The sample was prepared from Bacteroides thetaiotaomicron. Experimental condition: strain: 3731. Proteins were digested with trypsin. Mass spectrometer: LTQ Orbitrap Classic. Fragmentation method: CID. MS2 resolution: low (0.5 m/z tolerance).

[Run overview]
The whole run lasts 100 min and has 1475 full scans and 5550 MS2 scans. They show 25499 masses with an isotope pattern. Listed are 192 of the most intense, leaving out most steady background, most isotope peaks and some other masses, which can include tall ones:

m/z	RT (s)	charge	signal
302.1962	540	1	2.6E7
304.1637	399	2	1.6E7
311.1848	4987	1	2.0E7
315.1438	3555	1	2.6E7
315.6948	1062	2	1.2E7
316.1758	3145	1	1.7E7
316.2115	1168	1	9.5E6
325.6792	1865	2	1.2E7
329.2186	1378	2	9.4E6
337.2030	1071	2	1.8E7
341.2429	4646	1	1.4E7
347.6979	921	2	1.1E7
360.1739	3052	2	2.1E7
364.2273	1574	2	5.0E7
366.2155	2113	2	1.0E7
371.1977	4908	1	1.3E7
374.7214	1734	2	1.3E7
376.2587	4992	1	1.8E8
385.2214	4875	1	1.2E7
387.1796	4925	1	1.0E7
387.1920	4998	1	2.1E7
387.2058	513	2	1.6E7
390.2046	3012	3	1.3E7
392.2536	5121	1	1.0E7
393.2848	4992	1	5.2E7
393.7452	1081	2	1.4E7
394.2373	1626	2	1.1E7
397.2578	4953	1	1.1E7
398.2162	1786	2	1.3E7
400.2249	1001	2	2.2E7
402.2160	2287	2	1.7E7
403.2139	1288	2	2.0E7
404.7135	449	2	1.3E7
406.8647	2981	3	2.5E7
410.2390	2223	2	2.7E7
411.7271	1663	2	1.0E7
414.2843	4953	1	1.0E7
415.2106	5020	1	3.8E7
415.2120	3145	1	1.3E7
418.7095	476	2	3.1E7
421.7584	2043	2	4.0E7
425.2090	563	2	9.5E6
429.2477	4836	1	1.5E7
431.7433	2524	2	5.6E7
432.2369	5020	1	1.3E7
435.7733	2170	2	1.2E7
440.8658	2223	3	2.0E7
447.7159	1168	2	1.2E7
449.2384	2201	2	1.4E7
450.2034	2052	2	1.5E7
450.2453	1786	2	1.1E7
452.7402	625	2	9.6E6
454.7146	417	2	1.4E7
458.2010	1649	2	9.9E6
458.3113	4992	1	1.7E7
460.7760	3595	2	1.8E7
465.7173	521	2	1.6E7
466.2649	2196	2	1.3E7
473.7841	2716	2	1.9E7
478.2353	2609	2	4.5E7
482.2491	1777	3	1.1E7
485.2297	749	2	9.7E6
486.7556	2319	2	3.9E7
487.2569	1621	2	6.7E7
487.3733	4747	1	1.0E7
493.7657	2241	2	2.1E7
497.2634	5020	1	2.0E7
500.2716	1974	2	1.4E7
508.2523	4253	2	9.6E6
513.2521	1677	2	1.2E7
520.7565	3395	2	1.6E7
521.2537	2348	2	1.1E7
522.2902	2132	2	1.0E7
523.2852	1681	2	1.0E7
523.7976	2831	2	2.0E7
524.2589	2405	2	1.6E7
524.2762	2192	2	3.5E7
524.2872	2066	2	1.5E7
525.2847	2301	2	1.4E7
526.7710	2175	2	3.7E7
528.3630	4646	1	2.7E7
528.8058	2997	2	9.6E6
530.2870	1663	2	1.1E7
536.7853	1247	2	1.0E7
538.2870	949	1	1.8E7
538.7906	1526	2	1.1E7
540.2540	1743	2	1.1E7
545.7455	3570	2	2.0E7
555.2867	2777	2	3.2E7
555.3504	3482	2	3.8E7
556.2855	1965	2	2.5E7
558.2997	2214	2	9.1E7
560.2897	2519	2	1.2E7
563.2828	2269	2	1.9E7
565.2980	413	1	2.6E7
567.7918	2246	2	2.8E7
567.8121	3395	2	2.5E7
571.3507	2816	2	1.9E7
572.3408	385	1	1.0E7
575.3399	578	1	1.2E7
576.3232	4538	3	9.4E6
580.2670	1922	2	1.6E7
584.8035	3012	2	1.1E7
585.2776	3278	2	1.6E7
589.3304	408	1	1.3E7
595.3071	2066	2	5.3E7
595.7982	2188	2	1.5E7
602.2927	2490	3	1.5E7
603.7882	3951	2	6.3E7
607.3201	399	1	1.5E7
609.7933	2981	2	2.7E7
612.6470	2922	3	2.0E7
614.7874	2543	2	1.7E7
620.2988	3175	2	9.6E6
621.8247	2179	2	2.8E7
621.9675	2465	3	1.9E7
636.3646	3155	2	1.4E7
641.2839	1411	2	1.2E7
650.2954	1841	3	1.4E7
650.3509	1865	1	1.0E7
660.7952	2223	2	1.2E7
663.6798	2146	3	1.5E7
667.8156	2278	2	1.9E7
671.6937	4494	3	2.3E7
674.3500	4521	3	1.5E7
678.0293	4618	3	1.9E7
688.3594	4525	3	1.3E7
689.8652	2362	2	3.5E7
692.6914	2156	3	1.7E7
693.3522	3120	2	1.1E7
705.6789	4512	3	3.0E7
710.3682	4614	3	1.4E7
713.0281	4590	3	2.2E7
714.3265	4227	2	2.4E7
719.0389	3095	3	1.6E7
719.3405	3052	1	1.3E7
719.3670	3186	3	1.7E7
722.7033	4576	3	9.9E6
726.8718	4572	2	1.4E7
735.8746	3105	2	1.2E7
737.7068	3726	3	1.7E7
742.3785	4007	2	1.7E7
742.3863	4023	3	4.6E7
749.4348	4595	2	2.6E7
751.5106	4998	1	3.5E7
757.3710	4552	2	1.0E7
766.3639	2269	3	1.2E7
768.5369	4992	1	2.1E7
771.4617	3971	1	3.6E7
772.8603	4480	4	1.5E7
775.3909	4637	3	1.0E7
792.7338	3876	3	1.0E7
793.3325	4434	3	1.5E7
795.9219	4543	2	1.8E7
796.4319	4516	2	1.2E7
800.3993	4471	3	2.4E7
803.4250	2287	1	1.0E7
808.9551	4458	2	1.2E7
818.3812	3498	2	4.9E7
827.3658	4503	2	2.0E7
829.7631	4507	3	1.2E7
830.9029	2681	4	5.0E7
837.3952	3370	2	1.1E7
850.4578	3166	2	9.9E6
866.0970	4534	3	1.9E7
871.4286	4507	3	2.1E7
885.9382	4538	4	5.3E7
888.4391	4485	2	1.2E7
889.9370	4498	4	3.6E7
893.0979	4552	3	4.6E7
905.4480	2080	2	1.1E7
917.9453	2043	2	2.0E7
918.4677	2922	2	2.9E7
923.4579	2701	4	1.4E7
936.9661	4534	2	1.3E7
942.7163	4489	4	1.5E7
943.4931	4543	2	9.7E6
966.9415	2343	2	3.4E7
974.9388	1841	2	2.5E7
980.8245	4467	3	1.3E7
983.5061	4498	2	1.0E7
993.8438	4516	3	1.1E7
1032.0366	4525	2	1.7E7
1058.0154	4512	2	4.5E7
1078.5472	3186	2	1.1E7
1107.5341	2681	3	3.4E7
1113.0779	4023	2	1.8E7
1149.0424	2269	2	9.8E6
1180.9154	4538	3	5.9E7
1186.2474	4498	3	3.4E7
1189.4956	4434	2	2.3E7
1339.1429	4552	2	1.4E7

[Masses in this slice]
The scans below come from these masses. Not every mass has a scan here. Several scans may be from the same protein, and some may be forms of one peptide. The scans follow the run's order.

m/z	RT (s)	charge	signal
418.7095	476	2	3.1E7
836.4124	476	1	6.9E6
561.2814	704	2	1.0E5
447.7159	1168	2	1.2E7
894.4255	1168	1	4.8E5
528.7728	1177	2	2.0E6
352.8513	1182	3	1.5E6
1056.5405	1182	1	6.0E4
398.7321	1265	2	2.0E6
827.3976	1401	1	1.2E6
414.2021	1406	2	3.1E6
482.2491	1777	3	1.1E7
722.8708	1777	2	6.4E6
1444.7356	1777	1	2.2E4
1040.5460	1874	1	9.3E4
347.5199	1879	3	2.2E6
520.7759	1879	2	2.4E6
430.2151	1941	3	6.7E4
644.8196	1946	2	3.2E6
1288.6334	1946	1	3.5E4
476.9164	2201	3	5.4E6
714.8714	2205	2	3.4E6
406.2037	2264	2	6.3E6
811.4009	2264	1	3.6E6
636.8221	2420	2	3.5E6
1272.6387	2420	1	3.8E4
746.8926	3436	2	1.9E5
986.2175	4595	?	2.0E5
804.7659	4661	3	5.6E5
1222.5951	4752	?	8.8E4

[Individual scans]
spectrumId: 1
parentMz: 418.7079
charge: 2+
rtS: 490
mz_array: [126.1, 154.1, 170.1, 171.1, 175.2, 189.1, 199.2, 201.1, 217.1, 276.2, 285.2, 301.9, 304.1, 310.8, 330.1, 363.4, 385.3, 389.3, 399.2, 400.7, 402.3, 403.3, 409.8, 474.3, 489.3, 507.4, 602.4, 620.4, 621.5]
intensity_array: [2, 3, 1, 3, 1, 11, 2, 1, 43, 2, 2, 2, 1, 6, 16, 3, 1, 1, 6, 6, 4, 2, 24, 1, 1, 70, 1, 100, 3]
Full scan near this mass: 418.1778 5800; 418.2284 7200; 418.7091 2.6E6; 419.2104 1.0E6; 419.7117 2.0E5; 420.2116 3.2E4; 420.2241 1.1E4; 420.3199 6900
Peptide candidates: {"SEISGSTR": "very strong"}
Marked peaks: 175.2 y1 | 276.2 y2 | 363.4 y3 | 507.4 y5 | 620.4 y6 | 310.8 y6(2+) | 217.1 b2 | 330.1 b3 | 474.3 b5 | 402.3 y4-H2O | 399.2 b4-H2O | 189.1 a2 | 409.8 precursor-H2O(2+) | 621.5 y6 isotope

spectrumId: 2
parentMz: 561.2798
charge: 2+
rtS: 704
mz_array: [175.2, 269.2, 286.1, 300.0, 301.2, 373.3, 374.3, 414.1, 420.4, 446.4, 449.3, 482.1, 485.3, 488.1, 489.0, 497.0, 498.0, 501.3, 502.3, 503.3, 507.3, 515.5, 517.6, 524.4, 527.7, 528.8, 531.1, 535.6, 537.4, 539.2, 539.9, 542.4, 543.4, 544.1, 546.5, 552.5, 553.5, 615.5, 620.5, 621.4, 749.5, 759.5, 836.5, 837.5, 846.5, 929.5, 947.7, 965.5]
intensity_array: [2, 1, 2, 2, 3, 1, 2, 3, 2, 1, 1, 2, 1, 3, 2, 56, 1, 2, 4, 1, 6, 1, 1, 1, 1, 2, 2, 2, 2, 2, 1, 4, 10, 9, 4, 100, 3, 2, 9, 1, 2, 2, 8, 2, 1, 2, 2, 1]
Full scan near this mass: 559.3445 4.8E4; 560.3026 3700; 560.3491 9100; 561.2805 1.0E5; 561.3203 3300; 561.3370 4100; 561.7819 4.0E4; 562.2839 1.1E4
Against scan 1, the neutral mass is about 285.14 Da heavier. The peaks in common include scan 1's y5 and y6. Moved by the same mass: that scan's b2 to 502.3 (b4 here).
Peptide candidates: {"ERSEISGSTR": "very strong"}
Marked peaks: 507.3 y5 | 620.5 y6 | 749.5 y7 | 836.5 y8 | 497.0 y9(2+) | 502.3 b4 | 929.5 b9-H2O | 552.5 precursor-H2O(2+) | 503.3 b4 isotope | 621.4 y6 isotope | 837.5 y8 isotope

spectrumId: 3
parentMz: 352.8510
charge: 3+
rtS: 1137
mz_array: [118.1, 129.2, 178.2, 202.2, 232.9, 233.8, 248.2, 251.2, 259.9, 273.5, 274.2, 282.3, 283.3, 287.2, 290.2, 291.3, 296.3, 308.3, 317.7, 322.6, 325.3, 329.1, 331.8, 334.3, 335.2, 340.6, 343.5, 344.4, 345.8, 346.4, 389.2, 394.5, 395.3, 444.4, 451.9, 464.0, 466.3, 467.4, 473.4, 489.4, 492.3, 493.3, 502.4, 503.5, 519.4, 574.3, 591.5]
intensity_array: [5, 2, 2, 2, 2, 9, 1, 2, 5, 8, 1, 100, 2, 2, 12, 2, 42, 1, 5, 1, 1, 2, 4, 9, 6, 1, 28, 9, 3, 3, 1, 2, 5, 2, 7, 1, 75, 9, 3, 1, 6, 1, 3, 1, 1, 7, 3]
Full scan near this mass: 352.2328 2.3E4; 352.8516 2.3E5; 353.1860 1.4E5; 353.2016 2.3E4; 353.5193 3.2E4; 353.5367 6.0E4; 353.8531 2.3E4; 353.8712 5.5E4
Peptide candidates: {"TKDFVAM[+15.9949]TK": "strong"}
Marked peaks: 395.3 y3 | 466.3 y4 | 233.8 y4(2+) | 492.3 b4 | 591.5 b5 | 296.3 b5(2+) | 331.8 b6(2+) | 467.4 y4 isotope | 493.3 b4 isotope

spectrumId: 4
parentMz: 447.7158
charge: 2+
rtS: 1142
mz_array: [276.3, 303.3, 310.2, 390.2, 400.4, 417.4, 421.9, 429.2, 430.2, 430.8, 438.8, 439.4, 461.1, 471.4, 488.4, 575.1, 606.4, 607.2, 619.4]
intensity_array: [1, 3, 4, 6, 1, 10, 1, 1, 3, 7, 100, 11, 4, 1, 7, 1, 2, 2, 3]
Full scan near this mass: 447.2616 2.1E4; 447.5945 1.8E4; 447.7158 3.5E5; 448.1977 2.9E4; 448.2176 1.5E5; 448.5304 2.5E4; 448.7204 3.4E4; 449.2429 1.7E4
Peptide candidates: {"QFMANQR": "very strong"}
Marked peaks: 303.3 y2 | 417.4 y3 | 488.4 y4 | 619.4 y5 | 310.2 y5(2+) | 390.2 b3-NH3 | 438.8 precursor-H2O(2+)

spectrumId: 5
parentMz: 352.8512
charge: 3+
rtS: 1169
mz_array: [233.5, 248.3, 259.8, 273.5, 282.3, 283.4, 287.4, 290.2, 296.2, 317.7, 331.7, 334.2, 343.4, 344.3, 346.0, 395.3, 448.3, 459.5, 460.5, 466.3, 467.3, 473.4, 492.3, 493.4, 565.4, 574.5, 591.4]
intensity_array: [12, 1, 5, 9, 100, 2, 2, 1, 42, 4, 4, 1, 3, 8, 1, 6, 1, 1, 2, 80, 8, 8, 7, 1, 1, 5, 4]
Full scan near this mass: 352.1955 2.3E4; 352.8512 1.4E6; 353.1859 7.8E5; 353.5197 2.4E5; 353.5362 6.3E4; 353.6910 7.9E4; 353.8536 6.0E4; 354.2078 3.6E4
Same precursor as scan 3. The peaks in common include that scan's b4, b5, b5(2+), b6(2+), y3, y4 and y4(2+).
Peptide candidates: {"TKDFVAM[+15.9949]TK": "very strong"}
Marked peaks: 395.3 y3 | 466.3 y4 | 233.5 y4(2+) | 565.4 y5 | 492.3 b4 | 591.4 b5 | 296.2 b5(2+) | 331.7 b6(2+) | 467.3 y4 isotope | 493.4 b4 isotope

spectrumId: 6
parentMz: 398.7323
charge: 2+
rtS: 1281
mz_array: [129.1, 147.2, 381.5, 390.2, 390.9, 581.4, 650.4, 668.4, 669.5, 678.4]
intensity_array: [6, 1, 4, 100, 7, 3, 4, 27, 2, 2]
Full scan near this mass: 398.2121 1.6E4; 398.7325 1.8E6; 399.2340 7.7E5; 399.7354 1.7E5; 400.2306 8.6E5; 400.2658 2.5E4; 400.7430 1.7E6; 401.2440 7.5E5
Peptide candidates: {"KSALSYK": "moderate"}
Marked peaks: 147.2 y1 | 581.4 y5 | 668.4 y6 | 129.1 y1-H2O | 390.2 precursor-H2O(2+) | 669.5 y6 isotope

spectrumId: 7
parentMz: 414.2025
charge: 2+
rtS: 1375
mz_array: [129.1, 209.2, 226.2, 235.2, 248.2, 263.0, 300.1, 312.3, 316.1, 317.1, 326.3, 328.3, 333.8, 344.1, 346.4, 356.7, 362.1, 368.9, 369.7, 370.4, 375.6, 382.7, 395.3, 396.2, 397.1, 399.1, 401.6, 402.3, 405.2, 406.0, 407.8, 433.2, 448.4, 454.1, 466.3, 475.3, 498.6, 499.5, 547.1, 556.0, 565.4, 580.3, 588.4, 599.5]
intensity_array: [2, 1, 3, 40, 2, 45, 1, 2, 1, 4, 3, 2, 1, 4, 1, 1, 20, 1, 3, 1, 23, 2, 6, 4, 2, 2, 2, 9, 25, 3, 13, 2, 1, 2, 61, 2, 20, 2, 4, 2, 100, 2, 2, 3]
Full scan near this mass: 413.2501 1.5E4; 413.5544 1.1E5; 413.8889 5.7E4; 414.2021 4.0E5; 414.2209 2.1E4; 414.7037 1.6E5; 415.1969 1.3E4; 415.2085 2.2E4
Compared with scan 3, the neutral mass is about 229.14 Da lighter. Recurring here: scan 3's y3 and y4. Shifted by that mass: that scan's b4 to 263.0 (b2 here), b5 to 362.1 (b3 here).
Peptide candidates: {"DFVAM[+15.9949]TK": "very strong"}
Marked peaks: 248.2 y2 | 395.3 y3 | 466.3 y4 | 565.4 y5 | 263.0 b2 | 362.1 b3 | 433.2 b4 | 344.1 b3-H2O | 235.2 a2 | 405.2 precursor-H2O(2+)

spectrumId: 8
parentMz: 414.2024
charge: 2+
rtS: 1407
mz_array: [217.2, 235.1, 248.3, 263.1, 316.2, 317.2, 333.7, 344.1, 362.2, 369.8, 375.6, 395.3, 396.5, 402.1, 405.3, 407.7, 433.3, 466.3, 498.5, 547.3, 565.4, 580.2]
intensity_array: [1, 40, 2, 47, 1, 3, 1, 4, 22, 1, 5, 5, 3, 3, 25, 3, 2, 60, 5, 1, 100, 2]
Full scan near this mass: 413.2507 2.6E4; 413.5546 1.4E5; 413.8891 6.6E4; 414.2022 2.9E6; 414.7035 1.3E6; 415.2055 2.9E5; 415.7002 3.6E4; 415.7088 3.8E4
Same precursor as scan 7. Shared peaks include scan 7's b2, b3, b4, y2, y3, y4 and y5.
Peptide candidates: {"DFVAM[+15.9949]TK": "very strong"}
Marked peaks: 248.3 y2 | 395.3 y3 | 466.3 y4 | 565.4 y5 | 263.1 b2 | 362.2 b3 | 433.3 b4 | 580.2 b5 | 344.1 b3-H2O | 235.1 a2 | 405.3 precursor-H2O(2+)

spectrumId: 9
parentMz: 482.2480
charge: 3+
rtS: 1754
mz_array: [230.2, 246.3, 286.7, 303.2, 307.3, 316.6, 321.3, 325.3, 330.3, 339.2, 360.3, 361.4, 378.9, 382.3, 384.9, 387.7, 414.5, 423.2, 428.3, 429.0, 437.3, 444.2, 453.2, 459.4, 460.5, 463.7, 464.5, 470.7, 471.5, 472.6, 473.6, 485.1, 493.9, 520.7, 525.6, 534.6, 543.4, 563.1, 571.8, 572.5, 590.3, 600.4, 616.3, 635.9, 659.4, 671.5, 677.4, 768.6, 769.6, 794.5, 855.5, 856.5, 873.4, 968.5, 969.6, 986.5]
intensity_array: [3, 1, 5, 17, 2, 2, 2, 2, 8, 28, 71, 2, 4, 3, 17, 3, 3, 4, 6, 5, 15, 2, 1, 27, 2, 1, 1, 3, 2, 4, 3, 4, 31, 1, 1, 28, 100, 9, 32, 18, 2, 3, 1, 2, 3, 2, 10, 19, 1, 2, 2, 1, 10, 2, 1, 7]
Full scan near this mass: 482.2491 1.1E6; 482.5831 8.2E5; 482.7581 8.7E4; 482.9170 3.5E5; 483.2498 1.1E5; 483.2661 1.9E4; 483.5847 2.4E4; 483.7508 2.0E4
Peptide candidates: {"RGDM[+15.9949]NSPVLVGGAR": "very strong"}
Marked peaks: 303.2 y3 | 360.3 y4 | 459.4 y5 | 230.2 y5(2+) | 572.5 y6 | 671.5 y7 | 768.6 y8 | 384.9 y8(2+) | 677.4 b6 | 339.2 b6(2+) | 387.7 b7(2+) | 873.4 b8 | 437.3 b8(2+) | 986.5 b9 | 493.9 b9(2+) | 543.4 b10(2+) | 571.8 b11(2+) | 600.4 b12(2+) | 659.4 b6-H2O | 378.9 b7-H2O(2+) | 534.6 b10-H2O(2+) | 563.1 b11-H2O(2+) | 361.4 y4 isotope | 460.5 y5 isotope | 769.6 y8 isotope

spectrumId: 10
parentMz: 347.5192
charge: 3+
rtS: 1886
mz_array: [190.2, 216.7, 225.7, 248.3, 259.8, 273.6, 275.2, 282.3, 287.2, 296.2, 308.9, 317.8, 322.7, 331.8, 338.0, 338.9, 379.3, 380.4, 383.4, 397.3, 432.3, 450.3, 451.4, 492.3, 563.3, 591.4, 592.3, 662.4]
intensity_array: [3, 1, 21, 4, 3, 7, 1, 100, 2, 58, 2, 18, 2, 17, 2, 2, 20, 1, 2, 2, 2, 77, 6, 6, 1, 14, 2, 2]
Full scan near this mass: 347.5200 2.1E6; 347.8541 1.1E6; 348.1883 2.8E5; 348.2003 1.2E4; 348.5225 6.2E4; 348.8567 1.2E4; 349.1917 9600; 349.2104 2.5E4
Compared with scan 3, this peptide measures about 16.00 Da lighter. Recurring here: scan 3's b4, b5, b5(2+) and b6(2+). Moved by the same mass, divided by the ion's charge: that scan's y3 to 379.3, y4 to 450.3, y4(2+) to 225.7.
Peptide candidates: {"TKDFVAMTK": "very strong"}
Marked peaks: 248.3 y2 | 379.3 y3 | 190.2 y3(2+) | 450.3 y4 | 225.7 y4(2+) | 492.3 b4 | 591.4 b5 | 296.2 b5(2+) | 662.4 b6 | 331.8 b6(2+) | 432.3 y4-H2O | 380.4 y3 isotope | 451.4 y4 isotope | 592.3 b5 isotope

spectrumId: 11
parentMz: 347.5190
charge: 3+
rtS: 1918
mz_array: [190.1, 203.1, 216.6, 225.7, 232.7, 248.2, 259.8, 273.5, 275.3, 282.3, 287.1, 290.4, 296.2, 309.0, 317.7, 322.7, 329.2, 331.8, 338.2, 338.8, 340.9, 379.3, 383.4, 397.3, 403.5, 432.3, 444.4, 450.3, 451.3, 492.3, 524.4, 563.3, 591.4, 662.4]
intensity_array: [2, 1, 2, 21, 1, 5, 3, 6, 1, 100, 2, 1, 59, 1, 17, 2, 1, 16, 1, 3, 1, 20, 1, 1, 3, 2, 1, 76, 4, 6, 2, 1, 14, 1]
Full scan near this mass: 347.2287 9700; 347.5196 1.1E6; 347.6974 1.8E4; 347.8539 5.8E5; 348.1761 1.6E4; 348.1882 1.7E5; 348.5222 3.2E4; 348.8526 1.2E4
Same precursor as scan 10. The peaks in common include that scan's b5, b5(2+), b6(2+), y2, y3, y3(2+), y4 and y4(2+).
Peptide candidates: {"TKDFVAMTK": "very strong"}
Marked peaks: 248.2 y2 | 379.3 y3 | 190.1 y3(2+) | 450.3 y4 | 225.7 y4(2+) | 492.3 b4 | 591.4 b5 | 296.2 b5(2+) | 331.8 b6(2+) | 216.6 y4-H2O(2+) | 451.3 y4 isotope

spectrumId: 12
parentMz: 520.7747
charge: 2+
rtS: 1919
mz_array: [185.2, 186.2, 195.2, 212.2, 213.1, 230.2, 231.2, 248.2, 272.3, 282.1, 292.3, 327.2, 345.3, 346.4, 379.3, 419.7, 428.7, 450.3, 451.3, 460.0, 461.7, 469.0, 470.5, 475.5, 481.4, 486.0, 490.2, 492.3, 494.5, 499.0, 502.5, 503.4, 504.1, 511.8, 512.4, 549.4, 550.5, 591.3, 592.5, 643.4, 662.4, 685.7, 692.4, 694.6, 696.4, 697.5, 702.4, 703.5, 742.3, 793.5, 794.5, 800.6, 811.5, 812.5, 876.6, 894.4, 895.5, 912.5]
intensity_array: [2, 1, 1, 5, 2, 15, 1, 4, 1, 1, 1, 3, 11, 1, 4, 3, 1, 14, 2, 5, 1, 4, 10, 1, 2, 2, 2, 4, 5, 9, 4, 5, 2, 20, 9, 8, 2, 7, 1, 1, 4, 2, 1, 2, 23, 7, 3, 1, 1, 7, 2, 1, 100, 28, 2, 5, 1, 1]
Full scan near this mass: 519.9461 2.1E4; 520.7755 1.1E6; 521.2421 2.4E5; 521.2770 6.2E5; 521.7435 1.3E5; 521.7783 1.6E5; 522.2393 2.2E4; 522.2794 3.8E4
Same neutral mass as scan 11, in a different charge state and at about the same time. The peaks in common include scan 11's b4, b5, y2, y3 and y4.
Peptide candidates: {"TKDFVAMTK": "very strong"}
Marked peaks: 248.2 y2 | 379.3 y3 | 450.3 y4 | 549.4 y5 | 696.4 y6 | 811.5 y7 | 470.5 y8(2+) | 230.2 b2 | 345.3 b3 | 492.3 b4 | 591.3 b5 | 662.4 b6 | 894.4 b8 | 212.2 b2-H2O | 327.2 b3-H2O | 876.6 b8-H2O | 511.8 precursor-H2O(2+) | 451.3 y4 isotope | 550.5 y5 isotope | 592.5 b5 isotope | 697.5 y6 isotope | 812.5 y7 isotope | 895.5 b8 isotope

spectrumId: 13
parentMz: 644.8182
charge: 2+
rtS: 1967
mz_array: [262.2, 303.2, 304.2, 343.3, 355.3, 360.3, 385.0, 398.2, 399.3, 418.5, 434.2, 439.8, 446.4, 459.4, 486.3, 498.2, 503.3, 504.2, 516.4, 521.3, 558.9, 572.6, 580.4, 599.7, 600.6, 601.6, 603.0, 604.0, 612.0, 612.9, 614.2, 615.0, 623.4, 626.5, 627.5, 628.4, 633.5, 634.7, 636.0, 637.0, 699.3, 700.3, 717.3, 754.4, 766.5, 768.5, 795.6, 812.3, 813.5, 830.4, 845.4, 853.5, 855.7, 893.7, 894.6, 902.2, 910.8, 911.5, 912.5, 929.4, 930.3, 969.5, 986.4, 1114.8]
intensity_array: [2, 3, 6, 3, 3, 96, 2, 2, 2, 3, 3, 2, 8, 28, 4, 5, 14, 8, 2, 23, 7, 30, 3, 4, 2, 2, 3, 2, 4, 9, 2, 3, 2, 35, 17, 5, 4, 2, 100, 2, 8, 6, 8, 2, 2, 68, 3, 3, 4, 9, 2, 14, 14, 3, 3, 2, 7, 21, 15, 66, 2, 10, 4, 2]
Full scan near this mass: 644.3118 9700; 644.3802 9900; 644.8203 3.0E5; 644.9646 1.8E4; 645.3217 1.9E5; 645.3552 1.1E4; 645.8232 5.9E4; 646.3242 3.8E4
Against scan 9, the neutral mass is about 156.10 Da lighter. Recurring here: that scan's y3, y4, y5, y6 and y8. Shifted by that mass: scan 9's b6 to 521.3 (b5 here), b8 to 717.3 (b7 here), b9 to 830.4 (b8 here).
Peptide candidates: {"GDM[+15.9949]NSPVLVGGAR": "very strong"}
Marked peaks: 303.2 y3 | 360.3 y4 | 459.4 y5 | 572.6 y6 | 768.5 y8 | 855.7 y9 | 558.9 y11(2+) | 434.2 b4 | 521.3 b5 | 717.3 b7 | 830.4 b8 | 929.4 b9 | 986.4 b10 | 343.3 y4-NH3 | 503.3 b5-H2O | 699.3 b7-H2O | 812.3 b8-H2O | 813.5 b8-NH3 | 911.5 b9-H2O | 969.5 y10 or b10-NH3 | 636.0 precursor-H2O(2+) | 930.3 b9 isotope

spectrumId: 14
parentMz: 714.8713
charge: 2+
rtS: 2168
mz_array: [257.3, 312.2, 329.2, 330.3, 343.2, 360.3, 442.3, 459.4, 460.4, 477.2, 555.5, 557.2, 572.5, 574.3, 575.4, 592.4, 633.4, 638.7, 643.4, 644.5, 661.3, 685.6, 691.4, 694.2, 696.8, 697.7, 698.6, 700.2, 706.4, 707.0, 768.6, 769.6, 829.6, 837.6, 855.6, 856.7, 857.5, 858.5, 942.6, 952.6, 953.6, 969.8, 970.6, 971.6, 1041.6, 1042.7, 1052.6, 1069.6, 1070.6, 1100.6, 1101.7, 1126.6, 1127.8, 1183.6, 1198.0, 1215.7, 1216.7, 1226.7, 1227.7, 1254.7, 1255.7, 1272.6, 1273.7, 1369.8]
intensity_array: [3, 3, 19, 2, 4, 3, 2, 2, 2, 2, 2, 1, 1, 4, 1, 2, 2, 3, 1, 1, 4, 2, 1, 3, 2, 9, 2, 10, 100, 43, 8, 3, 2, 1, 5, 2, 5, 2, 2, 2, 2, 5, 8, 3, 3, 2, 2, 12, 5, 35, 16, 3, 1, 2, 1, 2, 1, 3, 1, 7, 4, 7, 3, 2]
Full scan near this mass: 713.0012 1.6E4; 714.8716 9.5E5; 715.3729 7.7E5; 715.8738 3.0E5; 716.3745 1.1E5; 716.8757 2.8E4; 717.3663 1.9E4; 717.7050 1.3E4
Against scan 9, this peptide measures about 15.99 Da lighter. Recurring here: that scan's y4 and y8. Moved by the same mass: that scan's b6 to 661.3, b8 to 857.5, b9 to 970.6.
Peptide candidates: {"RGDMNSPVLVGGAR": "very strong"}
Marked peaks: 360.3 y4 | 768.6 y8 | 855.6 y9 | 1100.6 y11 | 1215.7 y12 | 1272.6 y13 | 329.2 b3 | 574.3 b5 | 661.3 b6 | 857.5 b8 | 970.6 b9 | 1069.6 b10 | 1126.6 b11 | 1183.6 b12 | 343.2 y4-NH3 | 312.2 b3-NH3 | 942.6 a9 | 1041.6 a10 | 1226.7 a13 | 575.4 b5 isotope | 769.6 y8 isotope | 856.7 y9 isotope | 858.5 b8 isotope | 971.6 b9 isotope | 1070.6 b10 isotope | 1101.7 y11 isotope | 1127.8 b11 isotope | 1216.7 y12 isotope | 1273.7 y13 isotope

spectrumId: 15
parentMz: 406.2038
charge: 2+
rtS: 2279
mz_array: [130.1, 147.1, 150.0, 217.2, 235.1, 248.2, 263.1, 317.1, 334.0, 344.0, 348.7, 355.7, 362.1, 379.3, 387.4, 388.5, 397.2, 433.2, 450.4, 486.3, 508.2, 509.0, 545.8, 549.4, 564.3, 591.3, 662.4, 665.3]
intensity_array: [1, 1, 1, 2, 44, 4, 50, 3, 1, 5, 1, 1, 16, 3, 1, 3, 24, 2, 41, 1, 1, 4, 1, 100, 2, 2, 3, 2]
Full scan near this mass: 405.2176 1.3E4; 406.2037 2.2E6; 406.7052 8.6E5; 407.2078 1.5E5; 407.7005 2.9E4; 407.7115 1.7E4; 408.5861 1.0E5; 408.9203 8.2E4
Against scan 8, the neutral mass is about 16.00 Da lighter. Shared peaks include that scan's b2, b3 and y2. Moved by the same mass: that scan's b5 to 564.3, y3 to 379.3, y4 to 450.4, y5 to 549.4.
Peptide candidates: {"DFVAMTK": "very strong"}
Marked peaks: 147.1 y1 | 248.2 y2 | 379.3 y3 | 450.4 y4 | 549.4 y5 | 263.1 b2 | 362.1 b3 | 564.3 b5 | 665.3 b6 | 344.0 b3-H2O | 235.1 a2 | 397.2 precursor-H2O(2+)

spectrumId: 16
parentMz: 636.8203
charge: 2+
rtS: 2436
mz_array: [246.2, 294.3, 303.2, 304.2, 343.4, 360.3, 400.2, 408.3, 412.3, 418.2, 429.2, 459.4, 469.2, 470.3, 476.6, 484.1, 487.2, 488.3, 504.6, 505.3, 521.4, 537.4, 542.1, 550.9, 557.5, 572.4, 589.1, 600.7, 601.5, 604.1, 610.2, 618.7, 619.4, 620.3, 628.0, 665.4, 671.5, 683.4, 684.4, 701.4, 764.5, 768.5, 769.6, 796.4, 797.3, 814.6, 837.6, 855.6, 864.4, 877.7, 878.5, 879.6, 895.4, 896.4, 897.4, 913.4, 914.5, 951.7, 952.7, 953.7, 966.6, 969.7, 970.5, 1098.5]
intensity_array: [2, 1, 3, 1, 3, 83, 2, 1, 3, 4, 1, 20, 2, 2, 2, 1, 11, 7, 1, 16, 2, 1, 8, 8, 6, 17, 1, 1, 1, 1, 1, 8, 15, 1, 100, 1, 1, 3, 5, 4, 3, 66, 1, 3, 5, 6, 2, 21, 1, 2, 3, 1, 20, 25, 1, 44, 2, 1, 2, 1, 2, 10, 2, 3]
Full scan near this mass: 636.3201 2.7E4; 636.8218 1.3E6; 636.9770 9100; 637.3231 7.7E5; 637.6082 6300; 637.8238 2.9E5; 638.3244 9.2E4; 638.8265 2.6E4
Relative to scan 13, the neutral mass is about 16.00 Da lighter. Recurring here: scan 13's y3, y4, y5, y6, y8 and y9. Shifted by that mass: that scan's b4 to 418.2, b5 to 505.3, b7 to 701.4, b8 to 814.6, b9 to 913.4.
Peptide candidates: {"GDMNSPVLVGGAR": "very strong"}
Marked peaks: 246.2 y2 | 303.2 y3 | 360.3 y4 | 459.4 y5 | 572.4 y6 | 768.5 y8 | 855.6 y9 | 969.7 y10 | 550.9 y11(2+) | 418.2 b4 | 505.3 b5 | 701.4 b7 | 814.6 b8 | 913.4 b9 | 970.5 b10 | 1098.5 b12 | 343.4 y4-NH3 | 542.1 y11-H2O(2+) | 487.2 b5-H2O | 683.4 b7-H2O | 684.4 b7-NH3 | 796.4 b8-H2O | 797.3 b8-NH3 | 895.4 b9-H2O | 896.4 b9-NH3 | 628.0 precursor-H2O(2+) | 769.6 y8 isotope | 897.4 b9-NH3 isotope | 914.5 b9 isotope

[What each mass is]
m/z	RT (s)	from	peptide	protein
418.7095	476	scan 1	SEISGSTR	rplD
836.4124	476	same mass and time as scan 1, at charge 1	SEISGSTR	rplD
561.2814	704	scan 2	ERSEISGSTR	rplD
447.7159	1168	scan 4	QFMANQR	rplD
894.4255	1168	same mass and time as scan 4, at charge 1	QFMANQR	rplD
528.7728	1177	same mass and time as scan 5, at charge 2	TKDFVAM[+15.9949]TK	rplD
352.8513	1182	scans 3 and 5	TKDFVAM[+15.9949]TK	rplD
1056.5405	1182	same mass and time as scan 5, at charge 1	TKDFVAM[+15.9949]TK	rplD
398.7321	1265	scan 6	KSALSYK (uncertain)	rplD, if the peptide is right
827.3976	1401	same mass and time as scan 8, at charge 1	DFVAM[+15.9949]TK	rplD
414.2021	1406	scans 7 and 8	DFVAM[+15.9949]TK	rplD
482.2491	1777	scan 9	RGDM[+15.9949]NSPVLVGGAR	rplD
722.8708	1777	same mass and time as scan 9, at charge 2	RGDM[+15.9949]NSPVLVGGAR	rplD
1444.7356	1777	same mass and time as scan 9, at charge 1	RGDM[+15.9949]NSPVLVGGAR	rplD
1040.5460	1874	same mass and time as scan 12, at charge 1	TKDFVAMTK	rplD
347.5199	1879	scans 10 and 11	TKDFVAMTK	rplD
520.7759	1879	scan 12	TKDFVAMTK	rplD
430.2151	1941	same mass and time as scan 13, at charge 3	GDM[+15.9949]NSPVLVGGAR	rplD
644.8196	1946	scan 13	GDM[+15.9949]NSPVLVGGAR	rplD
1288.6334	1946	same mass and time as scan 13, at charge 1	GDM[+15.9949]NSPVLVGGAR	rplD
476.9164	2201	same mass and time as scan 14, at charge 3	RGDMNSPVLVGGAR	rplD
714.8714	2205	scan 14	RGDMNSPVLVGGAR	rplD
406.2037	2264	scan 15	DFVAMTK	rplD
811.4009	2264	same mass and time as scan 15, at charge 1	DFVAMTK	rplD
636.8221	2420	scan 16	GDMNSPVLVGGAR	rplD
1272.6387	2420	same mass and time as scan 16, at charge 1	GDMNSPVLVGGAR	rplD
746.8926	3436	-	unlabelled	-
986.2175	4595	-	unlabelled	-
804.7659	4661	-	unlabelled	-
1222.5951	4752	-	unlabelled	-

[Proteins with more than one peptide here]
- Scans 1, 2, 3, 4, 5, 7, 8, 9, 10, 11, 12, 13, 14, 15 and 16: 7 peptides of Large ribosomal subunit protein uL4 (rplD, Q8A477). These scans cover residues 39-45, 53-62, 75-88 and 136-144 of its 208 residues. Scan 6 may belong here too.